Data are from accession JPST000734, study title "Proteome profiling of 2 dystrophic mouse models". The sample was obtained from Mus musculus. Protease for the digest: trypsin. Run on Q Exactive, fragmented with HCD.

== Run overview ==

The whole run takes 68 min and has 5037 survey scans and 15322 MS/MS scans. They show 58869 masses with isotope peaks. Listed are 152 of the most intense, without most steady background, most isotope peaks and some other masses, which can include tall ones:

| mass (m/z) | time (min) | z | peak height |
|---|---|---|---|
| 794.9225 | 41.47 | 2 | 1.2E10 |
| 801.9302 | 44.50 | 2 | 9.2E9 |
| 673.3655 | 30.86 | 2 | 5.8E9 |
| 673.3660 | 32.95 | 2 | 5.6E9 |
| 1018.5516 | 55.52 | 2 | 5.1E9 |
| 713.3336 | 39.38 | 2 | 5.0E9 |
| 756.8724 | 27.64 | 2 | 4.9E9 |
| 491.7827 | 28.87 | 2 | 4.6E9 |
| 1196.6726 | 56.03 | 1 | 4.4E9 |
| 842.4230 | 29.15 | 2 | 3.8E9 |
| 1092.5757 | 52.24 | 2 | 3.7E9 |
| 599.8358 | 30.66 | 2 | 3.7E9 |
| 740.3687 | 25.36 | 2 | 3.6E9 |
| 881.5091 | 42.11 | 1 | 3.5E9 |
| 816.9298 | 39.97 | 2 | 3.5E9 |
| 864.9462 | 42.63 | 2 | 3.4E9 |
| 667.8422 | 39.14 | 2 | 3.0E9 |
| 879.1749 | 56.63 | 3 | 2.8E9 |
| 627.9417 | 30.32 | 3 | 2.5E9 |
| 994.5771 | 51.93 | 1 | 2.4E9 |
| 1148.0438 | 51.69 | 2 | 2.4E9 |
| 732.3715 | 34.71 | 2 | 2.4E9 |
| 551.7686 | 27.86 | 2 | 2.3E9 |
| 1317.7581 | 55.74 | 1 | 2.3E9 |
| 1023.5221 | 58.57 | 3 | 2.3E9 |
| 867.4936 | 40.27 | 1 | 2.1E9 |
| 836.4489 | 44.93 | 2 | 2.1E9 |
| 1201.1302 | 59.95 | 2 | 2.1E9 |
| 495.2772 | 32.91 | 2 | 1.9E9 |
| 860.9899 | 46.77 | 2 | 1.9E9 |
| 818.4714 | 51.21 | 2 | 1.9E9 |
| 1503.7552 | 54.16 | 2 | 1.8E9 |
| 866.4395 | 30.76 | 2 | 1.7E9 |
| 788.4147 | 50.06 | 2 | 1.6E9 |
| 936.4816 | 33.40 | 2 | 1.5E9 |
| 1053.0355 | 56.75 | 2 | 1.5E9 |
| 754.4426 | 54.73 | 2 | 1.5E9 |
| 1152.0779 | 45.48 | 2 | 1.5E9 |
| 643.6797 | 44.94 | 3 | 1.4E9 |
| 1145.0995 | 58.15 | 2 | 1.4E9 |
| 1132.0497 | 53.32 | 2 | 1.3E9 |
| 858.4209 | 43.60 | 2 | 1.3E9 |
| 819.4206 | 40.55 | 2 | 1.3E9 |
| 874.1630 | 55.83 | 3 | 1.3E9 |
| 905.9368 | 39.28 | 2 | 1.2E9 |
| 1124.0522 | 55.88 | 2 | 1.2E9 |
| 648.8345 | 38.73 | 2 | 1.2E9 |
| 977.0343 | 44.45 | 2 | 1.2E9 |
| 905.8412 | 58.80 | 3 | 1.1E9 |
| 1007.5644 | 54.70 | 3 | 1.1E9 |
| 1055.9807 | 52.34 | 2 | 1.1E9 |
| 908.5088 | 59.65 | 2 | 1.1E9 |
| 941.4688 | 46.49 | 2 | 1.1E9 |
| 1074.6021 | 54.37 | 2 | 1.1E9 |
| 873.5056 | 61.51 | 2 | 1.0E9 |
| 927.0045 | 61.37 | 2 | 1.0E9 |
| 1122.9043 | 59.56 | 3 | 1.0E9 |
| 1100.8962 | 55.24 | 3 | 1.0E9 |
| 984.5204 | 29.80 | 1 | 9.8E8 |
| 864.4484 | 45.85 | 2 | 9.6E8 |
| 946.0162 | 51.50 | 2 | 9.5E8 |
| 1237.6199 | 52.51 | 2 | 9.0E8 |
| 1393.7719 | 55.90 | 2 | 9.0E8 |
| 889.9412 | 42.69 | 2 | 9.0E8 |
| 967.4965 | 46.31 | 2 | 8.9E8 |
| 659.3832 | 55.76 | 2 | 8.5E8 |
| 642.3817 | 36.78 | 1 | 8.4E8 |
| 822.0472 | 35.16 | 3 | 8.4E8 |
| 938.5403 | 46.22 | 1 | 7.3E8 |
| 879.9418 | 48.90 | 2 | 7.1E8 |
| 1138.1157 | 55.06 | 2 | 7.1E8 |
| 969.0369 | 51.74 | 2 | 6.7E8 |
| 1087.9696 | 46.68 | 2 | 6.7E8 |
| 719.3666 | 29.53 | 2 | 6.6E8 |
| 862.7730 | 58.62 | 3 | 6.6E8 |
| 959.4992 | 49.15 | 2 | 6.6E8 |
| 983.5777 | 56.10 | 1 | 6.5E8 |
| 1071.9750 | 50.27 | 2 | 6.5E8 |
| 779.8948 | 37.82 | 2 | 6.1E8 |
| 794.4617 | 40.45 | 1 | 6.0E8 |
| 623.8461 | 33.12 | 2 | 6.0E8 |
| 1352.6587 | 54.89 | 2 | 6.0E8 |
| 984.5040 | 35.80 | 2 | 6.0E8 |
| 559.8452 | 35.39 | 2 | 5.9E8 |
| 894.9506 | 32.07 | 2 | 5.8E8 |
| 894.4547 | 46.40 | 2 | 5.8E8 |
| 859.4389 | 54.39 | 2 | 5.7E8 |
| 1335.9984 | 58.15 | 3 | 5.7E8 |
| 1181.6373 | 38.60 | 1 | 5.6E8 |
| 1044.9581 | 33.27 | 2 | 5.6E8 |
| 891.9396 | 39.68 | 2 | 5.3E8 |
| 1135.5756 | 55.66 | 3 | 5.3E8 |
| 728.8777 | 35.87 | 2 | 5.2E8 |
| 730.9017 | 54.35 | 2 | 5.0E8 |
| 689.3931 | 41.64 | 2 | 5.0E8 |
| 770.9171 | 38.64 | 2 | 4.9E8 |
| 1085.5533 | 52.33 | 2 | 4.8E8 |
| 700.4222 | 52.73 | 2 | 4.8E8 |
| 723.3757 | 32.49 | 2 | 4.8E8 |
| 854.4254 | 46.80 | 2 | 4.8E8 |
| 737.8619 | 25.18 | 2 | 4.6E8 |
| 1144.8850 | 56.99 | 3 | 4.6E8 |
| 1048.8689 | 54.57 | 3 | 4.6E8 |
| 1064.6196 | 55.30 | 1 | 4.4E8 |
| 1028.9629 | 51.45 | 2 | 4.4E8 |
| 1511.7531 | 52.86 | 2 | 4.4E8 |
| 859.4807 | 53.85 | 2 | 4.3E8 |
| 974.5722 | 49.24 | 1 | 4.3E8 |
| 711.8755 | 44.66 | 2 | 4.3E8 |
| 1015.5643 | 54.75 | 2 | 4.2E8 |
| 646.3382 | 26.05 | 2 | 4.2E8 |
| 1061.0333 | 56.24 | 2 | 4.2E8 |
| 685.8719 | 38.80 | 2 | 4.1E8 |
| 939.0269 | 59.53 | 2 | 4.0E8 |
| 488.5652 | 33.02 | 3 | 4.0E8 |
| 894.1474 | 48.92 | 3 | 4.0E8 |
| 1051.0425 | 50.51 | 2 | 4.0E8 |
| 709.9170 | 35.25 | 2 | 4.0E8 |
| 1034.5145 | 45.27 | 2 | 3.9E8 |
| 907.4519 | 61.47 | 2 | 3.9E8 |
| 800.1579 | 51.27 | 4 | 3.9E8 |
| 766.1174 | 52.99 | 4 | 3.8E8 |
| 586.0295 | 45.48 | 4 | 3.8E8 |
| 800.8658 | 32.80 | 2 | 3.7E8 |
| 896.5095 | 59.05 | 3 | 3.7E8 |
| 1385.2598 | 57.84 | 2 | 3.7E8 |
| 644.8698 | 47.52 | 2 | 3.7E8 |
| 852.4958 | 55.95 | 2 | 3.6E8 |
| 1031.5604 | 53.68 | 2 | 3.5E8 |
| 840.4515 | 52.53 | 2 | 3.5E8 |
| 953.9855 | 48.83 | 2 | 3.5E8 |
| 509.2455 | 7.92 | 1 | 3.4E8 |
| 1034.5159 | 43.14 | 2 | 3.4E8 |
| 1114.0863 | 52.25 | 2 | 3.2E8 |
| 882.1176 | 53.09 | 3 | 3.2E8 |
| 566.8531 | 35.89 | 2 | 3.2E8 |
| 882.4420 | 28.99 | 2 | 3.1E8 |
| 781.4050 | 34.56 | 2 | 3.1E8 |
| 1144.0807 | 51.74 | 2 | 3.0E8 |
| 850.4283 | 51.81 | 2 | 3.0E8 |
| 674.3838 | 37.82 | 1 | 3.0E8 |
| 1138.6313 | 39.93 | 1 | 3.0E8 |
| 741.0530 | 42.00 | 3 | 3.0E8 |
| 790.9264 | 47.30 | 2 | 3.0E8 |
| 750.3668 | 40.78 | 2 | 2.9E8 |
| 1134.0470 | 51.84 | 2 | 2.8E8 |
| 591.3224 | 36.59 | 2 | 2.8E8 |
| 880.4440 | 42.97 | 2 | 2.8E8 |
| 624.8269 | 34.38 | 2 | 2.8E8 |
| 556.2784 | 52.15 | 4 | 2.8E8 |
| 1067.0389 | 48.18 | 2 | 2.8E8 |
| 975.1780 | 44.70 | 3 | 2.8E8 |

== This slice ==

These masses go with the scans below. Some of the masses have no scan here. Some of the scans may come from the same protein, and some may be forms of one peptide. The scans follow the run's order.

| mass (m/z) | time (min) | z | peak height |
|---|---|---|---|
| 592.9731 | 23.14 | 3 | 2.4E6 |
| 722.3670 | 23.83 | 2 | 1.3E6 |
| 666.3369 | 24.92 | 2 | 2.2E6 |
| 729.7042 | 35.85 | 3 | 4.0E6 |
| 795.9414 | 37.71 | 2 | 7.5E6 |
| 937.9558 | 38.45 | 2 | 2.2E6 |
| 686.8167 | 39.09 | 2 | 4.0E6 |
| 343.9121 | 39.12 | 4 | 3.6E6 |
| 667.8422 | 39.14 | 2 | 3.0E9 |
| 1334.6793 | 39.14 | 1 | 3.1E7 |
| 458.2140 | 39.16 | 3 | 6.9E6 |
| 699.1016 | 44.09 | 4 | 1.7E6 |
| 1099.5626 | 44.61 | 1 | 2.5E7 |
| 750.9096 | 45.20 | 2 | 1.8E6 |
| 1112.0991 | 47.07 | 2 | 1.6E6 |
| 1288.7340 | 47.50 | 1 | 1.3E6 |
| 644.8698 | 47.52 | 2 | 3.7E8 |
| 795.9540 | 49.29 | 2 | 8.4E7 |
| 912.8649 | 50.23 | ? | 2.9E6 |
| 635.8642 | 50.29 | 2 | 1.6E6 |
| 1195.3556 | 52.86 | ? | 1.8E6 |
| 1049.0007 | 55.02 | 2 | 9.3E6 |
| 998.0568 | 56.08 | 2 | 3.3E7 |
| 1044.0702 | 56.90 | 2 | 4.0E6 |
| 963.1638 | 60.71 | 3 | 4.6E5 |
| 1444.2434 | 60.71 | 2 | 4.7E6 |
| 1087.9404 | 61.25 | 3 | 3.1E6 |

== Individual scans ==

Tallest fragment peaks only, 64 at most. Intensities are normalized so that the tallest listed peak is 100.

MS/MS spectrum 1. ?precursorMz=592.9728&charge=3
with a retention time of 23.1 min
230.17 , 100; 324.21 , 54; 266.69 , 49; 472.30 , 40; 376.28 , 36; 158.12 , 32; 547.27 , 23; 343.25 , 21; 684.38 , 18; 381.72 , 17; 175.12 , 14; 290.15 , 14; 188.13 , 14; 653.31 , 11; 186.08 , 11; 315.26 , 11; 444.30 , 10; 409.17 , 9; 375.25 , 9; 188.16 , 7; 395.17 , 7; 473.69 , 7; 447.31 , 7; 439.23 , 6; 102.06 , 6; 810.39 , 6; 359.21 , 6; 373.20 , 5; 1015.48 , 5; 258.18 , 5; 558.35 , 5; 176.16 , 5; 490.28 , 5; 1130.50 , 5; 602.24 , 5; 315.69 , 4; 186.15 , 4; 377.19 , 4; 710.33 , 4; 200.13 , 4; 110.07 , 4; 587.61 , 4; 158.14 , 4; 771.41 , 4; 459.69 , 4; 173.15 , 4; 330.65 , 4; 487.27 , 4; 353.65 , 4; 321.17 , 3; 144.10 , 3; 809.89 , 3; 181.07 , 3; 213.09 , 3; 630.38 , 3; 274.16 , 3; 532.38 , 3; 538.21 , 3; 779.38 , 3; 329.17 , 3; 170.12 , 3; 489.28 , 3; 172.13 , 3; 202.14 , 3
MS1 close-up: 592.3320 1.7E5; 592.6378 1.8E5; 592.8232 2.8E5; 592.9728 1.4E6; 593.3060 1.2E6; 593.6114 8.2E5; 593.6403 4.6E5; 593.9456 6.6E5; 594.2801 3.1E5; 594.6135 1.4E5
Candidates:
1) (tmt)-LEPDSEDDDRK(tmt), 0.99
From: Unconventional myosin-XVIIIa (Myo18a, A0A4Y5WWJ7)
Ions assigned:
230.17 → intact tag
324.21 → y3^2
266.69 → y2^2
472.30 → b2
376.28 → y1
547.27 → y7^2
343.25 → b1
684.38 → b4
381.72 → y4^2
653.31 → y9^2
315.26 → a1
444.30 → a2
439.23 → y5^2
102.06 → immonium E
1015.48 → b7
258.18 → y2-NH3^2
1130.50 → b8
315.69 → y3-NH3^2
771.41 → b5
213.09 → int(PD)
630.38 → y3-NH3
532.38 → y2

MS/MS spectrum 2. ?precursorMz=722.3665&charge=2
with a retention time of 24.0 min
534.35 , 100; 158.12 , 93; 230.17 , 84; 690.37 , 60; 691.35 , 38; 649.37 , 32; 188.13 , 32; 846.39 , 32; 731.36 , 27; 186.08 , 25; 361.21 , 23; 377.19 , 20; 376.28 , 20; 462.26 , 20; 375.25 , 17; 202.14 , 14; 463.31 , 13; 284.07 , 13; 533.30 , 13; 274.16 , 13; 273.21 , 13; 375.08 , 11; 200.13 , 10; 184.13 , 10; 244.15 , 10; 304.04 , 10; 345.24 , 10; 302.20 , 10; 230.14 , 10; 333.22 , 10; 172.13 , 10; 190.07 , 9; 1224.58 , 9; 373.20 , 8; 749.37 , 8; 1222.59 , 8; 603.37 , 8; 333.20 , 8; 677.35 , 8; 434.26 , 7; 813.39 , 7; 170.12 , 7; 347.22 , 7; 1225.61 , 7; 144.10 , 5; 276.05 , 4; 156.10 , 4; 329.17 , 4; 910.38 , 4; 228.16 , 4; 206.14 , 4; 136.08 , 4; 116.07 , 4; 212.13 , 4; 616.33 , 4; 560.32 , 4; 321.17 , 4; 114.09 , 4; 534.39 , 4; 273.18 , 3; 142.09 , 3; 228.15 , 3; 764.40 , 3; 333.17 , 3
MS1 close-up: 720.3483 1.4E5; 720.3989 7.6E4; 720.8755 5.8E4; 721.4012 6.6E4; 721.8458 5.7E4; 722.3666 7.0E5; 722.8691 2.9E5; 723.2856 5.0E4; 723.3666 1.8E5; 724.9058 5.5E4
Candidates:
1) (tmt)-MTAM(ox)DN(deam)ASK(tmt), 0.99
From: ATP synthase F(1) complex subunit gamma, mitochondrial (Atp5f1c, Q91VR2)
Ions assigned:
534.35 → y3
230.17 → intact tag
690.37 → precursor-CH4SO^2
649.37 → y4
846.39 → b6-CH4SO
731.36 → b5-CH4SO
361.21 → b1
376.28 → y1
462.26 → b2
463.31 → y2
533.30 → b3
333.22 → a1
434.26 → a2
910.38 → b6
616.33 → b4-CH4SO
764.40 → y5

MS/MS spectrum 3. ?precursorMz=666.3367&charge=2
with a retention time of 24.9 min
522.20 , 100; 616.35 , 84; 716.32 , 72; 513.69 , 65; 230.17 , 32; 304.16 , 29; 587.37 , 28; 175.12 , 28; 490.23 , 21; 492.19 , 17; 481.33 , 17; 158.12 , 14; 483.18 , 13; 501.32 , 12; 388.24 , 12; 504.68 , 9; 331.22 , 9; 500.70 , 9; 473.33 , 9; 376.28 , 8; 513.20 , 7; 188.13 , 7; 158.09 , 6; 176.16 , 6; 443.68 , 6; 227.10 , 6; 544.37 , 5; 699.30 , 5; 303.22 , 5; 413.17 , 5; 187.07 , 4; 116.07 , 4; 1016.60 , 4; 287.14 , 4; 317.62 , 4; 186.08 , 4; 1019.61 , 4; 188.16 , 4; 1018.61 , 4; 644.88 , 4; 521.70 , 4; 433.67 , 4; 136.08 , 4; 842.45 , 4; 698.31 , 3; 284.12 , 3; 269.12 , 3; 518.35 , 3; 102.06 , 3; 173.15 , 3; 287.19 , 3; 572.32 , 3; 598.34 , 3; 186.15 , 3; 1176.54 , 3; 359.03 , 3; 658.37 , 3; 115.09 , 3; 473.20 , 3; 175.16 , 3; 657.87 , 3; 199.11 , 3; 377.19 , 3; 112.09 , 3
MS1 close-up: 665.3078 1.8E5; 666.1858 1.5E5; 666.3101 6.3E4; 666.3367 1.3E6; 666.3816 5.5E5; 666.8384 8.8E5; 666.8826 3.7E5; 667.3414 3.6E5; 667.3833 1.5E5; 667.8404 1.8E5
Candidates:
1) (tmt)-TGLDPEGEER, 0.99
From: Acetylcholine receptor subunit beta (Chrnb1, P09690)
Ions assigned:
616.35 → b4
716.32 → y6
230.17 → intact tag
304.16 → y2
175.12 → y1
490.23 → y4
501.32 → b3
388.24 → b2
331.22 → b1
473.33 → a3
158.09 → y1-NH3
227.10 → int(PE)
699.30 → y6-NH3
303.22 → a1
413.17 → int(PEGE)
187.07 → int(EG)
287.14 → y2-NH3
842.45 → b6
698.31 → y6-H2O
284.12 → int(PEG)
102.06 → immonium E
598.34 → b4-H2O
473.20 → y4-NH3
199.11 → int(PE-CO)
112.09 → immonium R-NH3

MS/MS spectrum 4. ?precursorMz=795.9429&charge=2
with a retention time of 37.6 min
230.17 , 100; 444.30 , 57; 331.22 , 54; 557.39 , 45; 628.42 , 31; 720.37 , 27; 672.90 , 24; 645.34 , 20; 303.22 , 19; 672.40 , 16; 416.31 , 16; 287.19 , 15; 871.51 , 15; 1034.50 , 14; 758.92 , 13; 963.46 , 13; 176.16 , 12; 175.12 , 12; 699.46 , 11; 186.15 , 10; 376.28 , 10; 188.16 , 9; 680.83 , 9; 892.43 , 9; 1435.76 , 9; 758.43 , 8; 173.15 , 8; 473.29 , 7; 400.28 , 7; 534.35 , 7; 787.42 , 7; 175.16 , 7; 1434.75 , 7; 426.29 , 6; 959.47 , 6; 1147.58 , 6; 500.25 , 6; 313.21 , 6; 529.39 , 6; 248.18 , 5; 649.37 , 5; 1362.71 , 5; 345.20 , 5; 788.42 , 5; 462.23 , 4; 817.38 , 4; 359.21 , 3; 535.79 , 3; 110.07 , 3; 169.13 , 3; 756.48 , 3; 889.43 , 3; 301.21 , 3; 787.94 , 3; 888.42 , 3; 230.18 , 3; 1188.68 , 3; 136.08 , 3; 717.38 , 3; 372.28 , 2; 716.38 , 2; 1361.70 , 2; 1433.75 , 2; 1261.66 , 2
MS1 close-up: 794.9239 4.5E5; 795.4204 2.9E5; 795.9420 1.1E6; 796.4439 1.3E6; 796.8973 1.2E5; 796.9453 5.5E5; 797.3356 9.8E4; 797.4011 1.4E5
Candidates:
1) (tmt)-TLLAAGDK(tmt)DGDG, 0.99
From: Parvalbumin alpha (Pvalb, P32848)
Ions assigned:
230.17 → intact tag
444.30 → b2
331.22 → b1
557.39 → b3
628.42 → b4
720.37 → y5
672.90 → b9^2+i
645.34 → int(GDK(tmt)D)
303.22 → a1
672.40 → b9^2
416.31 → a2
871.51 → b7
1034.50 → y9
758.92 → b11^2+i
963.46 → y8
699.46 → b5
892.43 → y7
758.43 → b11^2
473.29 → int(DK(tmt))
787.42 → precursor-NH3^2
426.29 → b2-H2O
1147.58 → y10
529.39 → a3
817.38 → y6-H2O
756.48 → b6

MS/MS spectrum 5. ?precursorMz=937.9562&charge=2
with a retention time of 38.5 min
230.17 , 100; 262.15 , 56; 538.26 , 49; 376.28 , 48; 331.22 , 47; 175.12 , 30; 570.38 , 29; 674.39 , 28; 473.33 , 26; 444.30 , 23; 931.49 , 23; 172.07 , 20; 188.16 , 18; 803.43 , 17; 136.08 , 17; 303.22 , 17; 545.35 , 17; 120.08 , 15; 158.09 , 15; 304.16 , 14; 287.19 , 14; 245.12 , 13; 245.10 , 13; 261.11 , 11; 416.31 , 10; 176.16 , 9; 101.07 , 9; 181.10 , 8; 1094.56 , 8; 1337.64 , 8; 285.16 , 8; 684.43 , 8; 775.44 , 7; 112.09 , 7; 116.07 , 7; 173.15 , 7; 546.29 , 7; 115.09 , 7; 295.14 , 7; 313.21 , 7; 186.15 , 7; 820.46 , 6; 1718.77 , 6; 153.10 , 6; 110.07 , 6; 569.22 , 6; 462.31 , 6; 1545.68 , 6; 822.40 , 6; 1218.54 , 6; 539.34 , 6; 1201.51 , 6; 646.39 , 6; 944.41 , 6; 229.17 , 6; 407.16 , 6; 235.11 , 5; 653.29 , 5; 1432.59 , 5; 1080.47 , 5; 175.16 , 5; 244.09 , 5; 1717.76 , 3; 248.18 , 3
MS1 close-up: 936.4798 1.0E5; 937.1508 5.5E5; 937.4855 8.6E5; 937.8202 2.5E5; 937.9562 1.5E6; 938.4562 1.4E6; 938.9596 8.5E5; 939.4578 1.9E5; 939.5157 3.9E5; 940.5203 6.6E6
Candidates:
1) (tmt)-TLTEEQYQDFESR, 0.99
From: Probable phospholipid-transporting ATPase IIB (Atp9b, P98195)
Ions assigned:
230.17 → intact tag
262.15 → y2
538.26 → y4
331.22 → b1
175.12 → y1
674.39 → b4
444.30 → b2
931.49 → b6
803.43 → b5
136.08 → immonium Y
303.22 → a1
545.35 → b3
120.08 → immonium F
158.09 → y1-NH3
245.12 → y2-NH3
416.31 → a2
101.07 → immonium Q
1094.56 → b7
1337.64 → b9
775.44 → a5
112.09 → immonium R-NH3
1201.51 → y9
646.39 → a4
944.41 → y7
407.16 → int(YQD)
653.29 → y5
244.09 → int(QD)

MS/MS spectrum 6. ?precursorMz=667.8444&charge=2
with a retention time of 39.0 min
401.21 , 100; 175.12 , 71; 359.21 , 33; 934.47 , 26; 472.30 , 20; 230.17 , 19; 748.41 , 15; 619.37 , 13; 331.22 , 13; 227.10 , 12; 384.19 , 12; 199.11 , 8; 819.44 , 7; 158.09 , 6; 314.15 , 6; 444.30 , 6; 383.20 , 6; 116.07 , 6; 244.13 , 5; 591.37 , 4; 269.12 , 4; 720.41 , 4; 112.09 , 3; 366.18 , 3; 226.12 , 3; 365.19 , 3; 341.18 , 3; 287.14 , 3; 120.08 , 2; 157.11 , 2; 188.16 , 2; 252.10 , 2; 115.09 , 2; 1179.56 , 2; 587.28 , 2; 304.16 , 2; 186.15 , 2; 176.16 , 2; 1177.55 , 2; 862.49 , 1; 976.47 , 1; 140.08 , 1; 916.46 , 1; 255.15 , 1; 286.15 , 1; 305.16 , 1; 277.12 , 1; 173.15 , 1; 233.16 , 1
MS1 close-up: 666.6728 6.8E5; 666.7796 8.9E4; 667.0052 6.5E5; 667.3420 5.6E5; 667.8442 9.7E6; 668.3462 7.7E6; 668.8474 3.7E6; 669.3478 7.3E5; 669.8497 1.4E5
Candidates:
1) (tmt)-ELFEADPER, 0.99
From: Glucose-6-phosphate isomerase (Gpi, P06745)
Ions assigned:
401.21 → y3
175.12 → y1
359.21 → b1
934.47 → b6
472.30 → b2
230.17 → intact tag
748.41 → b4
619.37 → b3
331.22 → a1
227.10 → int(PE)
384.19 → y3-NH3
199.11 → int(PE-CO)
819.44 → b5
158.09 → y1-NH3
444.30 → a2
383.20 → y3-H2O
591.37 → a3
720.41 → a4
112.09 → immonium R-NH3
287.14 → y2-NH3
120.08 → immonium F
157.11 → y1-H2O
587.28 → y5
304.16 → y2
976.47 → y8
916.46 → b6-H2O
286.15 → y2-H2O
277.12 → int(FE)

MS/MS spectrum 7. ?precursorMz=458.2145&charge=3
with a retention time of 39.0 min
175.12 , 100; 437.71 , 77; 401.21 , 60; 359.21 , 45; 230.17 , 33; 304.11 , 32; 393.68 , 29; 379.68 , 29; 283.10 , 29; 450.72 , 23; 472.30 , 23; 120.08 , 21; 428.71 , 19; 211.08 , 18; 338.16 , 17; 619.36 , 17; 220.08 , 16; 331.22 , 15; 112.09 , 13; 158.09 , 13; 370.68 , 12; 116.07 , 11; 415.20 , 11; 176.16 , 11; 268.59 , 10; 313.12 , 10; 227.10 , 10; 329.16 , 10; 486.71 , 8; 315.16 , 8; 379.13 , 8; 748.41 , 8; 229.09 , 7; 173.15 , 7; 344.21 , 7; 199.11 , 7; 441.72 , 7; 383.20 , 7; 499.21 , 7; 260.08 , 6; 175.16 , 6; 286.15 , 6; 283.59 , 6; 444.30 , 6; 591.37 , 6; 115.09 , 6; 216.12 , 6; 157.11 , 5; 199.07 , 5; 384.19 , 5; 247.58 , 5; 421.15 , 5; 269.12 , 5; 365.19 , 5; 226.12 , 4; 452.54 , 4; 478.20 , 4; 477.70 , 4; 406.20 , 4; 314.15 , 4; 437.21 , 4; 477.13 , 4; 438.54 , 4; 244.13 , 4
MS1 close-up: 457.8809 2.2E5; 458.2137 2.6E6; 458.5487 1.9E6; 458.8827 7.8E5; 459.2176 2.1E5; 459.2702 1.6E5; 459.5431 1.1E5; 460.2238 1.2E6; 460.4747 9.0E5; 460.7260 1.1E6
Relative to scan 6, this peptide measures about 37.95 Da heavier. Recurring here: scan 6's b1, b2, b3, b4, y1 and y3.
Candidates:
1) (tmt)-ELFEADPER, carrying a calcium ion in place of two protons (+37.947 Da) at an undetermined site, 0.90
From: Glucose-6-phosphate isomerase (Gpi, P06745)
Ions assigned:
175.12 → y1
401.21 → y3
359.21 → b1
230.17 → intact tag
304.11 → y5-H2O^2
472.30 → b2
120.08 → immonium F
619.36 → b3
331.22 → a1
112.09 → immonium R-NH3
158.09 → y1-NH3
268.59 → y4-H2O^2
313.12 → y5^2
227.10 → int(PE)
748.41 → b4
199.11 → int(PE-CO)
383.20 → y3-H2O
286.15 → y2-H2O
444.30 → a2
591.37 → a3
157.11 → y1-H2O
384.19 → y3-NH3

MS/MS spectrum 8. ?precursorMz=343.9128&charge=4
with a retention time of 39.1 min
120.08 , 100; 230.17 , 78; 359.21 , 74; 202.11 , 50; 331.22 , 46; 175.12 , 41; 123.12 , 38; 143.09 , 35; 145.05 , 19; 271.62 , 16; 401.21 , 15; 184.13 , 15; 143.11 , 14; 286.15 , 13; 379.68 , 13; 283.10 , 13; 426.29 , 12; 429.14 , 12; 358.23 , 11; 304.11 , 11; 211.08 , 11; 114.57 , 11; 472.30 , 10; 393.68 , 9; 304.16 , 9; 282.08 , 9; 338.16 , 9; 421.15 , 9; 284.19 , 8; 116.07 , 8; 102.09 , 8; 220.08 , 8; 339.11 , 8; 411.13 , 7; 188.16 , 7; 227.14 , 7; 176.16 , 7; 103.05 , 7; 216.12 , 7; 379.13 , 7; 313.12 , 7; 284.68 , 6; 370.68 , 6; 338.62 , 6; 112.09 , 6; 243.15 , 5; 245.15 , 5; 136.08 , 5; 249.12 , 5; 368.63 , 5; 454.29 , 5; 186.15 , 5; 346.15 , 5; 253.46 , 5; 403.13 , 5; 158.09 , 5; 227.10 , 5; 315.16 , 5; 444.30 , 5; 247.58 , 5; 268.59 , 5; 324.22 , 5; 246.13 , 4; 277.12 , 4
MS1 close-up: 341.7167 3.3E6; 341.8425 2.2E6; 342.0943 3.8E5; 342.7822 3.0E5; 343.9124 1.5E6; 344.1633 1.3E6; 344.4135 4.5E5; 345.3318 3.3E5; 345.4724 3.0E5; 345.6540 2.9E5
The same neutral mass as scan 7, at another charge and at about the same time. The peaks in common include that scan's b1, b2, y1, y3 and y5^2.
Candidates:
1) (tmt)-ELFEADPER, carrying a calcium ion in place of two protons (+37.947 Da) at an undetermined site, 0.90
From: Glucose-6-phosphate isomerase (Gpi, P06745)
Ions assigned:
120.08 → immonium F
230.17 → intact tag
359.21 → b1
331.22 → a1
175.12 → y1
401.21 → y3
286.15 → y2-H2O
304.11 → y5-H2O^2
472.30 → b2
304.16 → y2
313.12 → y5^2
112.09 → immonium R-NH3
368.63 → y6-H2O^2
454.29 → b2-H2O
158.09 → y1-NH3
444.30 → a2
268.59 → y4-H2O^2

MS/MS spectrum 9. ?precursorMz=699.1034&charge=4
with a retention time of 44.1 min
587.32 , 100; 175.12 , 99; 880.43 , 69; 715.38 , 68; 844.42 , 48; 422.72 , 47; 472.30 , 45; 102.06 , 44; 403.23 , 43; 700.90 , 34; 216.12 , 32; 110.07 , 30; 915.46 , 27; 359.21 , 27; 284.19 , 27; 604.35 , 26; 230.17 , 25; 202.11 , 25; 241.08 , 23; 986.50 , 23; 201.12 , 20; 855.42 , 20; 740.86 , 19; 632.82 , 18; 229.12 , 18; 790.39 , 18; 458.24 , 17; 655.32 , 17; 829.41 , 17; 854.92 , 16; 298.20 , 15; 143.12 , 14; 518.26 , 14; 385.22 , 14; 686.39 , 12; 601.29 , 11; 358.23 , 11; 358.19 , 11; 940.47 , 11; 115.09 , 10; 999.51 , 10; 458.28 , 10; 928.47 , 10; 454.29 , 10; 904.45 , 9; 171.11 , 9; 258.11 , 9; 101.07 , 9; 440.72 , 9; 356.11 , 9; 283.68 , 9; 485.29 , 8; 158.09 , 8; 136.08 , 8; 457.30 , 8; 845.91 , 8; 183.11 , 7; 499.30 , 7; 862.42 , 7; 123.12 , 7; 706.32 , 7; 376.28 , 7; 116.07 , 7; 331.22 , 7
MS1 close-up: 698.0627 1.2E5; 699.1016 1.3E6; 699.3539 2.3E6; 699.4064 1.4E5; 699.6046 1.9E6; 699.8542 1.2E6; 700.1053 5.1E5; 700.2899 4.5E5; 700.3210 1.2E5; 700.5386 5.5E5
Candidates:
1) (tmt)-EIDQEAAVEVSQ(deam)LRDPQHDLDR, 0.95
From: Cytochrome b-c1 complex subunit Rieske, mitochondrial (Uqcrfs1, Q9CR68)
Ions assigned:
587.32 → b3
175.12 → y1
880.43 → y7
715.38 → b4
844.42 → b5
472.30 → b2
102.06 → immonium E
403.23 → y3
110.07 → immonium H
915.46 → b6
359.21 → b1
230.17 → intact tag
986.50 → b7
201.12 → int(ID-CO)
855.42 → y14^2+i
740.86 → y12^2
632.82 → y10^2
229.12 → int(ID)
790.39 → y13^2
655.32 → y5
854.92 → y14^2
143.12 → int(AV-CO)
518.26 → y4
385.22 → y3-H2O
454.29 → b2-H2O
904.45 → y15^2
171.11 → int(AV)
258.11 → int(QE)
101.07 → immonium Q
440.72 → y7^2
158.09 → y1-NH3
845.91 → y14-H2O^2
862.42 → y7-H2O
706.32 → int(PQHDLD)
331.22 → a1

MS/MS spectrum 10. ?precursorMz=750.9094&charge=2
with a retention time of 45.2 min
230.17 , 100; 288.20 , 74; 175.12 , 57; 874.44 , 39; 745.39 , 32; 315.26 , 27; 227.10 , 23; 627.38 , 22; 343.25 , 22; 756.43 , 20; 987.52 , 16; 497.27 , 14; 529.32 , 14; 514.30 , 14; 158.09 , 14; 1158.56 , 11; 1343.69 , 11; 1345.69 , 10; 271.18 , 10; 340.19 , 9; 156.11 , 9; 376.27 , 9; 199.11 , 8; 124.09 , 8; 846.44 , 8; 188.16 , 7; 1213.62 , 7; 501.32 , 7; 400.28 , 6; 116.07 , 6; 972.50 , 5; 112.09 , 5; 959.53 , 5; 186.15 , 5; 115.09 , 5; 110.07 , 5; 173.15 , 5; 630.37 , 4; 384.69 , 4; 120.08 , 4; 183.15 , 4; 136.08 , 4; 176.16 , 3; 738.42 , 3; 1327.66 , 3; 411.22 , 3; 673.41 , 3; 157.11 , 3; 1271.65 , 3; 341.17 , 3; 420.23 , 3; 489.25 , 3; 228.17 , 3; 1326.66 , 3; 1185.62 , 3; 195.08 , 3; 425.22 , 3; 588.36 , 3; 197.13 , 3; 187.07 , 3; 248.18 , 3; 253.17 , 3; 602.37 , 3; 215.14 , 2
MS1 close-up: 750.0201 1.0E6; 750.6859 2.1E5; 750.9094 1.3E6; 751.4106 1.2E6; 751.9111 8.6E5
Candidates:
1) (tmt)-IGETDELPEIR, 0.99
From: Bridge-like lipid transfer protein family member 1 (Bltp1, A2AAE1)
Ions assigned:
230.17 → intact tag
288.20 → y2
175.12 → y1
874.44 → b6
745.39 → b5
315.26 → a1
227.10 → int(PE)
627.38 → y5
343.25 → b1
756.43 → y6
987.52 → b7
497.27 → y4-NH3
529.32 → b3
514.30 → y4
158.09 → y1-NH3
1158.56 → y10
271.18 → y2-NH3
340.19 → int(ELP)
199.11 → int(PE-CO)
846.44 → a6
1213.62 → b9
501.32 → a3
400.28 → b2
972.50 → y8
112.09 → immonium R-NH3
959.53 → a7
630.37 → b4
738.42 → y6-H2O
157.11 → y1-H2O
1185.62 → a9
187.07 → int(GE)
602.37 → a4

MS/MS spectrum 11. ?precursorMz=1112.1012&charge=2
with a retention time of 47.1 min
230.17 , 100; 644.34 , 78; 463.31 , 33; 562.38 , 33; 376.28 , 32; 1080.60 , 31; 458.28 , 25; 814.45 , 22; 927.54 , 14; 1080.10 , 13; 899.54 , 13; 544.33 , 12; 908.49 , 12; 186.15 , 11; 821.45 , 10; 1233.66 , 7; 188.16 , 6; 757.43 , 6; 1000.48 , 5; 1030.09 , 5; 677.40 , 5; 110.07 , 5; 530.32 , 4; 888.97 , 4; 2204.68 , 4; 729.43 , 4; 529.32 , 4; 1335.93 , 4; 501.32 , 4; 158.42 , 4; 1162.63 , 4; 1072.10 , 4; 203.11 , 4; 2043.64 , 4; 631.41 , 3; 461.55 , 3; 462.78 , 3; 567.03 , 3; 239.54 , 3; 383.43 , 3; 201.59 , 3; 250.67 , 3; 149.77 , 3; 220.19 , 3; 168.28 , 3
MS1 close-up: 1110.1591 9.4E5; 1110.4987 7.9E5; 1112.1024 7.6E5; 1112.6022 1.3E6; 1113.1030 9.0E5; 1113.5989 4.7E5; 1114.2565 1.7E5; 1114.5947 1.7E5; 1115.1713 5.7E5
Candidates:
1) (tmt)-K(succ)ADIGIAM(ox)GISGSDVSK(tmt), 0.90
From: Sodium/potassium-transporting ATPase subunit alpha-2 (Atp1a2, Q6PIE5)
Ions assigned:
230.17 → intact tag
644.34 → b3
463.31 → y2
562.38 → y3
376.28 → y1
1080.60 → precursor-CH4SO^2+i
458.28 → b1
814.45 → b5
927.54 → b6
1080.10 → precursor-CH4SO^2
899.54 → a6
908.49 → y7
821.45 → y6
757.43 → b4
677.40 → y4
729.43 → a4
529.32 → b2
501.32 → a2

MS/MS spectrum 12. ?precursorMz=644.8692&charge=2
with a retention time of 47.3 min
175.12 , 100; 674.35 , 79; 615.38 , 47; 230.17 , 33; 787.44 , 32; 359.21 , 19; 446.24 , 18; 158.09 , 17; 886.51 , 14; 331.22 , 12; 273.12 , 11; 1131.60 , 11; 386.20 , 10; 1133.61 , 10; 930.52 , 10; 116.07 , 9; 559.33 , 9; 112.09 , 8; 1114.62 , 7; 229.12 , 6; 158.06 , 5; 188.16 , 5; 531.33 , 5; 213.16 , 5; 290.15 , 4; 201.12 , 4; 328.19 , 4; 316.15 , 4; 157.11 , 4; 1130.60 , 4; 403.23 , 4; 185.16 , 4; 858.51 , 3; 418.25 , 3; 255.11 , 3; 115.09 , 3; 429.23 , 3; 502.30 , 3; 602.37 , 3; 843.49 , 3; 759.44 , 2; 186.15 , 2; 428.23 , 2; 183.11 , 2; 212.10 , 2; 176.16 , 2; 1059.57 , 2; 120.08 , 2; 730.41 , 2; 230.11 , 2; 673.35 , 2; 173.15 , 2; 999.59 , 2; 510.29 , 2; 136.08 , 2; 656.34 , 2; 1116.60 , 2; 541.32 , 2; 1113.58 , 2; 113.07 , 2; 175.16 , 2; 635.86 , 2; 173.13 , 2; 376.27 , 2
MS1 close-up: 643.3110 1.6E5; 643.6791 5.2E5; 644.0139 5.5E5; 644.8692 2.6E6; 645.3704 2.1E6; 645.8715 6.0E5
Candidates:
1) (tmt)-ESIDLVLDR, 0.99
From: Tubulin alpha-8 chain (Tuba8, Q9JJZ2)
Ions assigned:
175.12 → y1
674.35 → b4
615.38 → y5
230.17 → intact tag
787.44 → b5
359.21 → b1
446.24 → b2
158.09 → y1-NH3
886.51 → b6
331.22 → a1
273.12 → y2-NH3
386.20 → y3-NH3
930.52 → y8
559.33 → b3
112.09 → immonium R-NH3
1114.62 → b8
229.12 → int(ID)
531.33 → a3
213.16 → int(LV)
290.15 → y2
201.12 → int(SI)
328.19 → int(DLV)
316.15 → int(SID)
157.11 → y1-H2O
403.23 → y3
185.16 → int(LV-CO)
858.51 → a6
418.25 → a2
429.23 → int(SIDL)
502.30 → y4
843.49 → y7
759.44 → a5
428.23 → b2-H2O
183.11 → int(SI-H2O)
730.41 → y6
999.59 → b7
656.34 → b4-H2O
541.32 → b3-H2O
635.86 → precursor-H2O^2
173.13 → int(SI-CO)

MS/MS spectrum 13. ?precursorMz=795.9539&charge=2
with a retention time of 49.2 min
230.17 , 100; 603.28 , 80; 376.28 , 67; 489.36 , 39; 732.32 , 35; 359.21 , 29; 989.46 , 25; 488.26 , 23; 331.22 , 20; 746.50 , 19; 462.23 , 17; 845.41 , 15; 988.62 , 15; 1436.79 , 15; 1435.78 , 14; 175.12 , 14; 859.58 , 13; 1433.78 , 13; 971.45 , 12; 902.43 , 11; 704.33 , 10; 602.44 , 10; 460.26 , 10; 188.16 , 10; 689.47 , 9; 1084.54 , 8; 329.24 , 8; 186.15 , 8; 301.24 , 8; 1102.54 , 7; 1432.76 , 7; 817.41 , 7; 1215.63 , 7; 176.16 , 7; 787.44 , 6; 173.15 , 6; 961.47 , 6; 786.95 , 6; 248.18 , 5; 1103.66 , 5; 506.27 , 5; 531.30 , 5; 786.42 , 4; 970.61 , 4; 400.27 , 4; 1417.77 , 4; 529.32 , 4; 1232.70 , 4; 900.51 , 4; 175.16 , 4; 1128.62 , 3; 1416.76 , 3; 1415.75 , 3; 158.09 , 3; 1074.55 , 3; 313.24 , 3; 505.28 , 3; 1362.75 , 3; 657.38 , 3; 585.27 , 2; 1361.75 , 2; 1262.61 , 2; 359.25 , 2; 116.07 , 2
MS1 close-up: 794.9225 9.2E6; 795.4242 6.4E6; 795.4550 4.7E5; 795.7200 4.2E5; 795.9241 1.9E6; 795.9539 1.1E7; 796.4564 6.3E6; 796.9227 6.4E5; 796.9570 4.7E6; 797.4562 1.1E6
Candidates:
1) (tmt)-EEDELGSILK(tmt), 0.99
From: Parvalbumin alpha (Pvalb, P32848)
Ions assigned:
230.17 → intact tag
603.28 → b3
376.28 → y1
489.36 → y2
732.32 → b4
359.21 → b1
989.46 → b7
488.26 → b2
331.22 → a1
746.50 → y5
845.41 → b5
988.62 → y7
859.58 → y6
971.45 → b7-H2O
902.43 → b6
704.33 → a4
602.44 → y3
460.26 → a2
689.47 → y4
1084.54 → b8-H2O
1102.54 → b8
817.41 → a5
1215.63 → b9
787.44 → precursor-NH3^2
961.47 → a7
786.95 → precursor-H2O^2
1103.66 → y8
970.61 → y7-H2O
1232.70 → y9
1074.55 → a8
585.27 → b3-H2O
359.25 → y1-NH3

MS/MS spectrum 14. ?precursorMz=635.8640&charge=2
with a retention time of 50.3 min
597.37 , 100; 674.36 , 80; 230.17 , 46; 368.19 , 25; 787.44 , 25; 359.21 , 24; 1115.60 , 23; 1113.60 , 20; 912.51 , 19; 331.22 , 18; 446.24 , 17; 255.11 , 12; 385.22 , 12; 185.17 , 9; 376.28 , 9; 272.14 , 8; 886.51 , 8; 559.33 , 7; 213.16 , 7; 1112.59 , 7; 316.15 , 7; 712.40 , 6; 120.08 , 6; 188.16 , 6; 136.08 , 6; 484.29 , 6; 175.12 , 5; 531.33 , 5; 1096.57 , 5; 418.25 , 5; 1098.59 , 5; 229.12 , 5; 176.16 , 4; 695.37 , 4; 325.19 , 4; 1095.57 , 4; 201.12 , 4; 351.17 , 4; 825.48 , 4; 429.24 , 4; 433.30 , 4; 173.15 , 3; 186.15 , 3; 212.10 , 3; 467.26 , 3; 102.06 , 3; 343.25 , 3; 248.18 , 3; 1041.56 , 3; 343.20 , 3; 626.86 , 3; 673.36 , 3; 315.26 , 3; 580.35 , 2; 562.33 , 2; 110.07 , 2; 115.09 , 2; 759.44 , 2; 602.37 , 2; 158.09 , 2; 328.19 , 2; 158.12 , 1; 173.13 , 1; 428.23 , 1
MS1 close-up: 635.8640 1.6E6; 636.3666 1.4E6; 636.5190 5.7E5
Against scan 12, the neutral mass is about 18.01 Da lighter. Recurring here: scan 12's b1, b2, b3, b4, b5, b6 and y1. Shifted by that mass: that scan's y2 to 272.14, y3 to 385.22, y4 to 484.29, y5 to 597.37, y6 to 712.40.
Candidates:
1) (tmt)-ESIDLVLD(-h2o)R, 0.90
From: Tubulin alpha-8 chain (Tuba8, Q9JJZ2)
Ions assigned:
597.37 → y5
674.36 → b4
230.17 → intact tag
368.19 → y3-NH3
787.44 → b5
359.21 → b1
912.51 → y8
331.22 → a1
446.24 → b2
255.11 → y2-NH3
385.22 → y3
185.17 → int(LV-CO)
272.14 → y2
886.51 → b6
559.33 → b3
213.16 → int(LV)
316.15 → int(SID)
712.40 → y6
484.29 → y4
175.12 → y1
531.33 → a3
418.25 → a2
229.12 → int(ID)
695.37 → y6-NH3
201.12 → int(SI)
825.48 → y7
429.24 → int(SIDL)
467.26 → y4-NH3
102.06 → immonium E
626.86 → precursor-H2O^2
580.35 → y5-NH3
759.44 → a5
158.09 → y1-NH3
328.19 → int(DLV)
173.13 → int(SI-CO)
428.23 → b2-H2O

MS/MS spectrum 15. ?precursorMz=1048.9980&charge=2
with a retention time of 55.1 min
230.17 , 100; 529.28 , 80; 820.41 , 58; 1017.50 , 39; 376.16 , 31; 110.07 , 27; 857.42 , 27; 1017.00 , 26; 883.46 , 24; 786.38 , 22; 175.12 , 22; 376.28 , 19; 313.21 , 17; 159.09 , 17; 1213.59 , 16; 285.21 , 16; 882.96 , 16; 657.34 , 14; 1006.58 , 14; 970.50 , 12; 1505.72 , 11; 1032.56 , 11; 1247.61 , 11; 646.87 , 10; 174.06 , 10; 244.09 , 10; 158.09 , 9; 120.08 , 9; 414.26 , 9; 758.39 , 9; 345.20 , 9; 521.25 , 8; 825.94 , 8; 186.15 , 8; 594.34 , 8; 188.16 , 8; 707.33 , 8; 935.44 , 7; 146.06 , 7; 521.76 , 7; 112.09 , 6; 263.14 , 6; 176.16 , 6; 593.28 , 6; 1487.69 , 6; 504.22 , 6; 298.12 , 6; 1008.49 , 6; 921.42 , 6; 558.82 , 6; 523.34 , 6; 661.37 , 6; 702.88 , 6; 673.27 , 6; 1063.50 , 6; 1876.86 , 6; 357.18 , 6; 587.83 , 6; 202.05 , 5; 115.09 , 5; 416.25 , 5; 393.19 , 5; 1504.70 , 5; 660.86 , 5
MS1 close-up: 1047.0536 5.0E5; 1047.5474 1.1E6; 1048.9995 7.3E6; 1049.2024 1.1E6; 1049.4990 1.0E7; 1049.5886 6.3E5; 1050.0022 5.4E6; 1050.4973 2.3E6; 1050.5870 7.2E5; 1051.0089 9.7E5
Candidates:
1) (tmt)-M(ox)TDQEAIQDLWQW(diox)R, 0.90
From: Nucleophosmin (Npm1, Q61937)
Ions assigned:
230.17 → intact tag
529.28 → b3-CH4SO
820.41 → y5
1017.50 → precursor-CH4SO^2+i
376.16 → y2-NH3
857.42 → b6-CH4SO
1017.00 → precursor-CH4SO^2
786.38 → b5-CH4SO
175.12 → y1
159.09 → immonium W
1213.59 → b9-CH4SO
657.34 → b4-CH4SO
970.50 → b7-CH4SO
1247.61 → y9
158.09 → y1-NH3
414.26 → b2-CH4SO
521.25 → y3
707.33 → y4
935.44 → y6
112.09 → immonium R-NH3
593.28 → b3
1487.69 → y11-NH3
504.22 → y3-NH3
921.42 → b6
1063.50 → y7
357.18 → int(IQD)
393.19 → y2

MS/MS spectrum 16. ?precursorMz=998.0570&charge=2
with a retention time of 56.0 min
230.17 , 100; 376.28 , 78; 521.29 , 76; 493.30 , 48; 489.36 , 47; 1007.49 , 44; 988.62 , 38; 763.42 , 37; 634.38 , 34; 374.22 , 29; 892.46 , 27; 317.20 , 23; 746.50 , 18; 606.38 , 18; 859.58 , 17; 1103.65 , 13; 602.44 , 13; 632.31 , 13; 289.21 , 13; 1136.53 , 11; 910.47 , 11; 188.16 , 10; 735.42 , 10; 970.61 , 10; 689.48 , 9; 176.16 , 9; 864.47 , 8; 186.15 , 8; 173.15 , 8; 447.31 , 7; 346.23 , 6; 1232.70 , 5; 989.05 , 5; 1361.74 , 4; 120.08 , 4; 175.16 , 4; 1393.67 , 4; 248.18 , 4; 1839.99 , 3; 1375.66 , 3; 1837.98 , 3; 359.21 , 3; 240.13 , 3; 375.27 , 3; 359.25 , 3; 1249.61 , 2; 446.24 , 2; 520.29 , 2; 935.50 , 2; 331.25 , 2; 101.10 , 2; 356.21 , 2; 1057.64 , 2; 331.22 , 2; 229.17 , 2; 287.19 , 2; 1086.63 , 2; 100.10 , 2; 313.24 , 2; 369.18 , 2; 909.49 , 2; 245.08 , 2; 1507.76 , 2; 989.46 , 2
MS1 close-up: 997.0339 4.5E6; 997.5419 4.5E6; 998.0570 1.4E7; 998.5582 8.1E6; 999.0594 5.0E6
Compared with scan 13, the neutral mass is about 404.21 Da heavier. Recurring here: scan 13's y2, y3, y4, y5, y6, y7, y8 and y9. Shifted by that mass: scan 13's b1 to 763.42 (b5 here), b2 to 892.46 (b6 here), b3 to 1007.49 (b7 here), b4 to 1136.53 (b8 here), b5 to 1249.61 (b9 here).
Candidates:
1) (tmt)-SGFIEEDELGSILK(tmt), 0.99
From: Parvalbumin alpha (Pvalb, P32848)
Ions assigned:
230.17 → intact tag
376.28 → y1
521.29 → b3
493.30 → a3
489.36 → y2
1007.49 → b7
988.62 → y7
763.42 → b5
634.38 → b4
374.22 → b2
892.46 → b6
317.20 → b1
746.50 → y5
606.38 → a4
859.58 → y6
1103.65 → y8
602.44 → y3
289.21 → a1
1136.53 → b8
735.42 → a5
970.61 → y7-H2O
689.48 → y4
864.47 → a6
346.23 → a2
1232.70 → y9
989.05 → precursor-H2O^2
1361.74 → y10
120.08 → immonium F
1393.67 → b11
1375.66 → b11-H2O
359.25 → y1-NH3
1249.61 → b9
356.21 → b2-H2O
1086.63 → y8-NH3
245.08 → int(ED)

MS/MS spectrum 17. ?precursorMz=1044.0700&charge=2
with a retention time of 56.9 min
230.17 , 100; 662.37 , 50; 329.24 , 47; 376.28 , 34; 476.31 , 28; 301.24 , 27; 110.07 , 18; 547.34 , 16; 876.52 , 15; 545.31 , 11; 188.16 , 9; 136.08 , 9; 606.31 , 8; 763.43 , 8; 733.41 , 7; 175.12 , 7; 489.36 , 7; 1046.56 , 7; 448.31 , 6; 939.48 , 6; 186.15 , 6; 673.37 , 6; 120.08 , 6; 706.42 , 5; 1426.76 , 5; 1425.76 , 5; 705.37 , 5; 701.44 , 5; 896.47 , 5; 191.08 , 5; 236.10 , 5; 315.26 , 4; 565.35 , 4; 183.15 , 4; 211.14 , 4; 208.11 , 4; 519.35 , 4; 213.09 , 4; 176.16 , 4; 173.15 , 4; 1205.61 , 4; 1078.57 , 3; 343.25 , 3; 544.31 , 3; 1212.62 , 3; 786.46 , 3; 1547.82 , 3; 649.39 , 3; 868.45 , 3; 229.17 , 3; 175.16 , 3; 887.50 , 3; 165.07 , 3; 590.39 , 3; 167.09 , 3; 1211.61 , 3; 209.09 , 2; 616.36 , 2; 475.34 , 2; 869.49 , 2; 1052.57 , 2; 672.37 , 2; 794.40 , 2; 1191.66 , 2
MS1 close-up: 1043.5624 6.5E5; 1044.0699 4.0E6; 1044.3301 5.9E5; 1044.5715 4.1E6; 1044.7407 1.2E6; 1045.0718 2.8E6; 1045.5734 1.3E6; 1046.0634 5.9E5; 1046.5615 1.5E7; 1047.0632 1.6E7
Candidates:
1) (tmt)-VFAN(deam)AYLSDLGGC(cam)IK(tmt), 0.99
From: Aldehyde dehydrogenase 1A1 (Aldh1a1, P24549)
Ions assigned:
230.17 → intact tag
662.37 → b4
329.24 → b1
376.28 → y1
476.31 → b2
301.24 → a1
547.34 → b3
876.52 → y6
136.08 → immonium Y
763.43 → y5
733.41 → b5
489.36 → y2
448.31 → a2
120.08 → immonium F
706.42 → y4
1426.76 → y11+i
1425.76 → y11
896.47 → b6
519.35 → a3
1078.57 → y8
1212.62 → b9+i
649.39 → y3
1211.61 → b9
1191.66 → y9

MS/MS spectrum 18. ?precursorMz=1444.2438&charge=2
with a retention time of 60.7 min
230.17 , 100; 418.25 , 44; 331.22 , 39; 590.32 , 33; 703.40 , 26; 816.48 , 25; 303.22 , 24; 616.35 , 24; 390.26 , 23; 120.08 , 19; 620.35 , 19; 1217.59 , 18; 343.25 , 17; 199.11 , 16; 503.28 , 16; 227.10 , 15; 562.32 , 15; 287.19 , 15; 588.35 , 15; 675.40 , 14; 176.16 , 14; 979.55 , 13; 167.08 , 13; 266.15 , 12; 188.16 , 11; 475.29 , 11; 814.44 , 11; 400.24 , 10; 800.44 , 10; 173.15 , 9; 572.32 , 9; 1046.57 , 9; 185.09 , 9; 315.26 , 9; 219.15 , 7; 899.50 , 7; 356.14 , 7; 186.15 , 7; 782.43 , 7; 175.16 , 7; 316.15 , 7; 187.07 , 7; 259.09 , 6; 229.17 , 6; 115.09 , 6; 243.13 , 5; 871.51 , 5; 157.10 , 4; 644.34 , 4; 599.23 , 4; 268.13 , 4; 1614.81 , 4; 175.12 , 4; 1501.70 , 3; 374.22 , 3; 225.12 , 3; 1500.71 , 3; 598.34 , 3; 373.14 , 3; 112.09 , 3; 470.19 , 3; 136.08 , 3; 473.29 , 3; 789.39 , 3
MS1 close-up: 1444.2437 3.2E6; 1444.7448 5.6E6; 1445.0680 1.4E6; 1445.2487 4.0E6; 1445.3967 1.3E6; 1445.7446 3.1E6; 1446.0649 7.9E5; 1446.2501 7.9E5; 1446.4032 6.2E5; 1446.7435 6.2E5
Candidates:
1) (tmt)-TSPTPSVFVELGEEELEAVTARPEA, 0.90
From: Bcl-2-like protein 13 (Bcl2l13, P59017)
Ions assigned:
230.17 → intact tag
418.25 → b2
331.22 → b1
303.22 → a1
616.35 → b4
390.26 → a2
120.08 → immonium F
588.35 → a4
814.44 → y8
400.24 → b2-H2O
800.44 → b6
1046.57 → b8
899.50 → b7
782.43 → b6-H2O
316.15 → y3
871.51 → a7
644.34 → y6
1501.70 → y14+i
1500.71 → y14
598.34 → b4-H2O
112.09 → immonium R-NH3

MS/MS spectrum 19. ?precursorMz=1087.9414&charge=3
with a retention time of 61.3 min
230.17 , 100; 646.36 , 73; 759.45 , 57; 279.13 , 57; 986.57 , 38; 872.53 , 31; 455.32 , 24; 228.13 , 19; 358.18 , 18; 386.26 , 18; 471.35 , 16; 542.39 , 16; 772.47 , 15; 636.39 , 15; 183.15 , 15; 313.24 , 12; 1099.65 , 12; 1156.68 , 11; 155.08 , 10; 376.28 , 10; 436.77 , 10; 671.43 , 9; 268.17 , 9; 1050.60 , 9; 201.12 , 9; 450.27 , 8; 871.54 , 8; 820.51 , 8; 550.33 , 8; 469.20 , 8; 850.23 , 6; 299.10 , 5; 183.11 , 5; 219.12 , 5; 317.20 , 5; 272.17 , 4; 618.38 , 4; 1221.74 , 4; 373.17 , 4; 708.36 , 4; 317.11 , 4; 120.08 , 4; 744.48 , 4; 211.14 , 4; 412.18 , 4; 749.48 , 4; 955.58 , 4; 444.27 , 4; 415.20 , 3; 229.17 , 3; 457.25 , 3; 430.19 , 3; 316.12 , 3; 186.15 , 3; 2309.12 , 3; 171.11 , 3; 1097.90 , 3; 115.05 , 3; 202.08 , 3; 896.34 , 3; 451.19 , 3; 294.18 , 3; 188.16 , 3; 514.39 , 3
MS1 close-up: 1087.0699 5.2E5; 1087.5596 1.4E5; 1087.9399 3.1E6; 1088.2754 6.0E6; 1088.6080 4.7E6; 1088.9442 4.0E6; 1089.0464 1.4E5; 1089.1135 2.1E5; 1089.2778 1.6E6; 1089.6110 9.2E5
Candidates:
1) (tmt)-SITDIINIGIGGSDLGPLM(ox)VTEALK(tmt)PY, 0.85
From: Glucose-6-phosphate isomerase (Gpi, P06745)
Ions assigned:
230.17 → intact tag
646.36 → b4
759.45 → b5
279.13 → y2
986.57 → b7
872.53 → b6
455.32 → int(K(tmt)P)
228.13 → int(IN)
358.18 → int(PLM(ox))
471.35 → int(LK(tmt))
542.39 → int(ALK(tmt))
636.39 → y3
183.15 → int(PL-CO)
1099.65 → b8
1156.68 → b9
155.08 → int(GP)
671.43 → int(EALK(tmt))
268.17 → int(LGP)
1050.60 → y7
201.12 → int(VT)
820.51 → y5
183.11 → int(VT-H2O)
317.20 → b1
618.38 → y3-H2O
373.17 → int(GSDL)
317.11 → int(GGSD)
211.14 → int(PL)
749.48 → y4
415.20 → int(GPLM(ox))
457.25 → int(PLM(ox)V)
171.11 → int(IG)
115.05 → int(GG)
202.08 → int(GGS)

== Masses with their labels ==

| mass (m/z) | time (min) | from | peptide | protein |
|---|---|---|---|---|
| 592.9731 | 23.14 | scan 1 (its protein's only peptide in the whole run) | (tmt)-LEPDSEDDDRK(tmt) | Myo18a (rests on one peptide) |
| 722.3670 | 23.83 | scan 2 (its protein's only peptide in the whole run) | (tmt)-MTAM(ox)DN(deam)ASK(tmt) | Atp5f1c (rests on one peptide) |
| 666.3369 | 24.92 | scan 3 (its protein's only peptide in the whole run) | (tmt)-TGLDPEGEER | Chrnb1 (rests on one peptide) |
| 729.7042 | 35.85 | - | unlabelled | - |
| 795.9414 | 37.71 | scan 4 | (tmt)-TLLAAGDK(tmt)DGDG | Pvalb |
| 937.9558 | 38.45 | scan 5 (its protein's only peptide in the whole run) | (tmt)-TLTEEQYQDFESR | Atp9b (rests on one peptide) |
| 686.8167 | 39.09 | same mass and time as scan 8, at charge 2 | (tmt)-ELFEADPER + a calcium ion in place of two protons (+37.947 Da) (site open) | Gpi |
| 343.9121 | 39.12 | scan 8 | (tmt)-ELFEADPER with a calcium ion in place of two protons (+37.947 Da) (unlocalised) | Gpi |
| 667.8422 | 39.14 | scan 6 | (tmt)-ELFEADPER | Gpi |
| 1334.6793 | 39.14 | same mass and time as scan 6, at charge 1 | (tmt)-ELFEADPER | Gpi |
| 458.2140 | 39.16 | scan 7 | (tmt)-ELFEADPER with a calcium ion in place of two protons (+37.947 Da) (unlocalised) | Gpi |
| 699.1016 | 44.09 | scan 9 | (tmt)-EIDQEAAVEVSQ(deam)LRDPQHDLDR | Uqcrfs1 |
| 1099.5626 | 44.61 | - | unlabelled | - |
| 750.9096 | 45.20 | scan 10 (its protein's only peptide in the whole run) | (tmt)-IGETDELPEIR | Bltp1 (rests on one peptide) |
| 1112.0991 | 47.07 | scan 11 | (tmt)-K(succ)ADIGIAM(ox)GISGSDVSK(tmt) | Atp1a2 |
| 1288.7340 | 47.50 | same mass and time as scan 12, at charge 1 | (tmt)-ESIDLVLDR | Tuba8 |
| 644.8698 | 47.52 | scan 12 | (tmt)-ESIDLVLDR | Tuba8 |
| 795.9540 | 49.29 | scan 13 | (tmt)-EEDELGSILK(tmt) | Pvalb |
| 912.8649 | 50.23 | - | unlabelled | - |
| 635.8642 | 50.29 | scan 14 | (tmt)-ESIDLVLD(-h2o)R | Tuba8 |
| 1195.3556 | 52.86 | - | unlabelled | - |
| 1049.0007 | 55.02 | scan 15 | (tmt)-M(ox)TDQEAIQDLWQW(diox)R | Npm1 |
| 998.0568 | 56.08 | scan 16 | (tmt)-SGFIEEDELGSILK(tmt) | Pvalb |
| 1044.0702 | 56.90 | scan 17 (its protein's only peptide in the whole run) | (tmt)-VFAN(deam)AYLSDLGGC(cam)IK(tmt) | Aldh1a1 (rests on one peptide) |
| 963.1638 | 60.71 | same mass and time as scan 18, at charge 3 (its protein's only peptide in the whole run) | (tmt)-TSPTPSVFVELGEEELEAVTARPEA | Bcl2l13 (rests on one peptide) |
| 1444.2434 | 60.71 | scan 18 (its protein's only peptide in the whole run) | (tmt)-TSPTPSVFVELGEEELEAVTARPEA | Bcl2l13 (rests on one peptide) |
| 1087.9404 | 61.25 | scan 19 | (tmt)-SITDIINIGIGGSDLGPLM(ox)VTEALK(tmt)PY | Gpi |

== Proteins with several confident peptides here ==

- Scans 4, 13 and 16: 3 peptides of Parvalbumin alpha (Pvalb, P32848). These scans cover residues 56-69 and 85-96 of its 110 residues.
- Scans 6, 7, 8 and 19: 2 peptides of Glucose-6-phosphate isomerase (Gpi, P06745). These scans cover residues 28-36 and 148-174 of its 558 residues.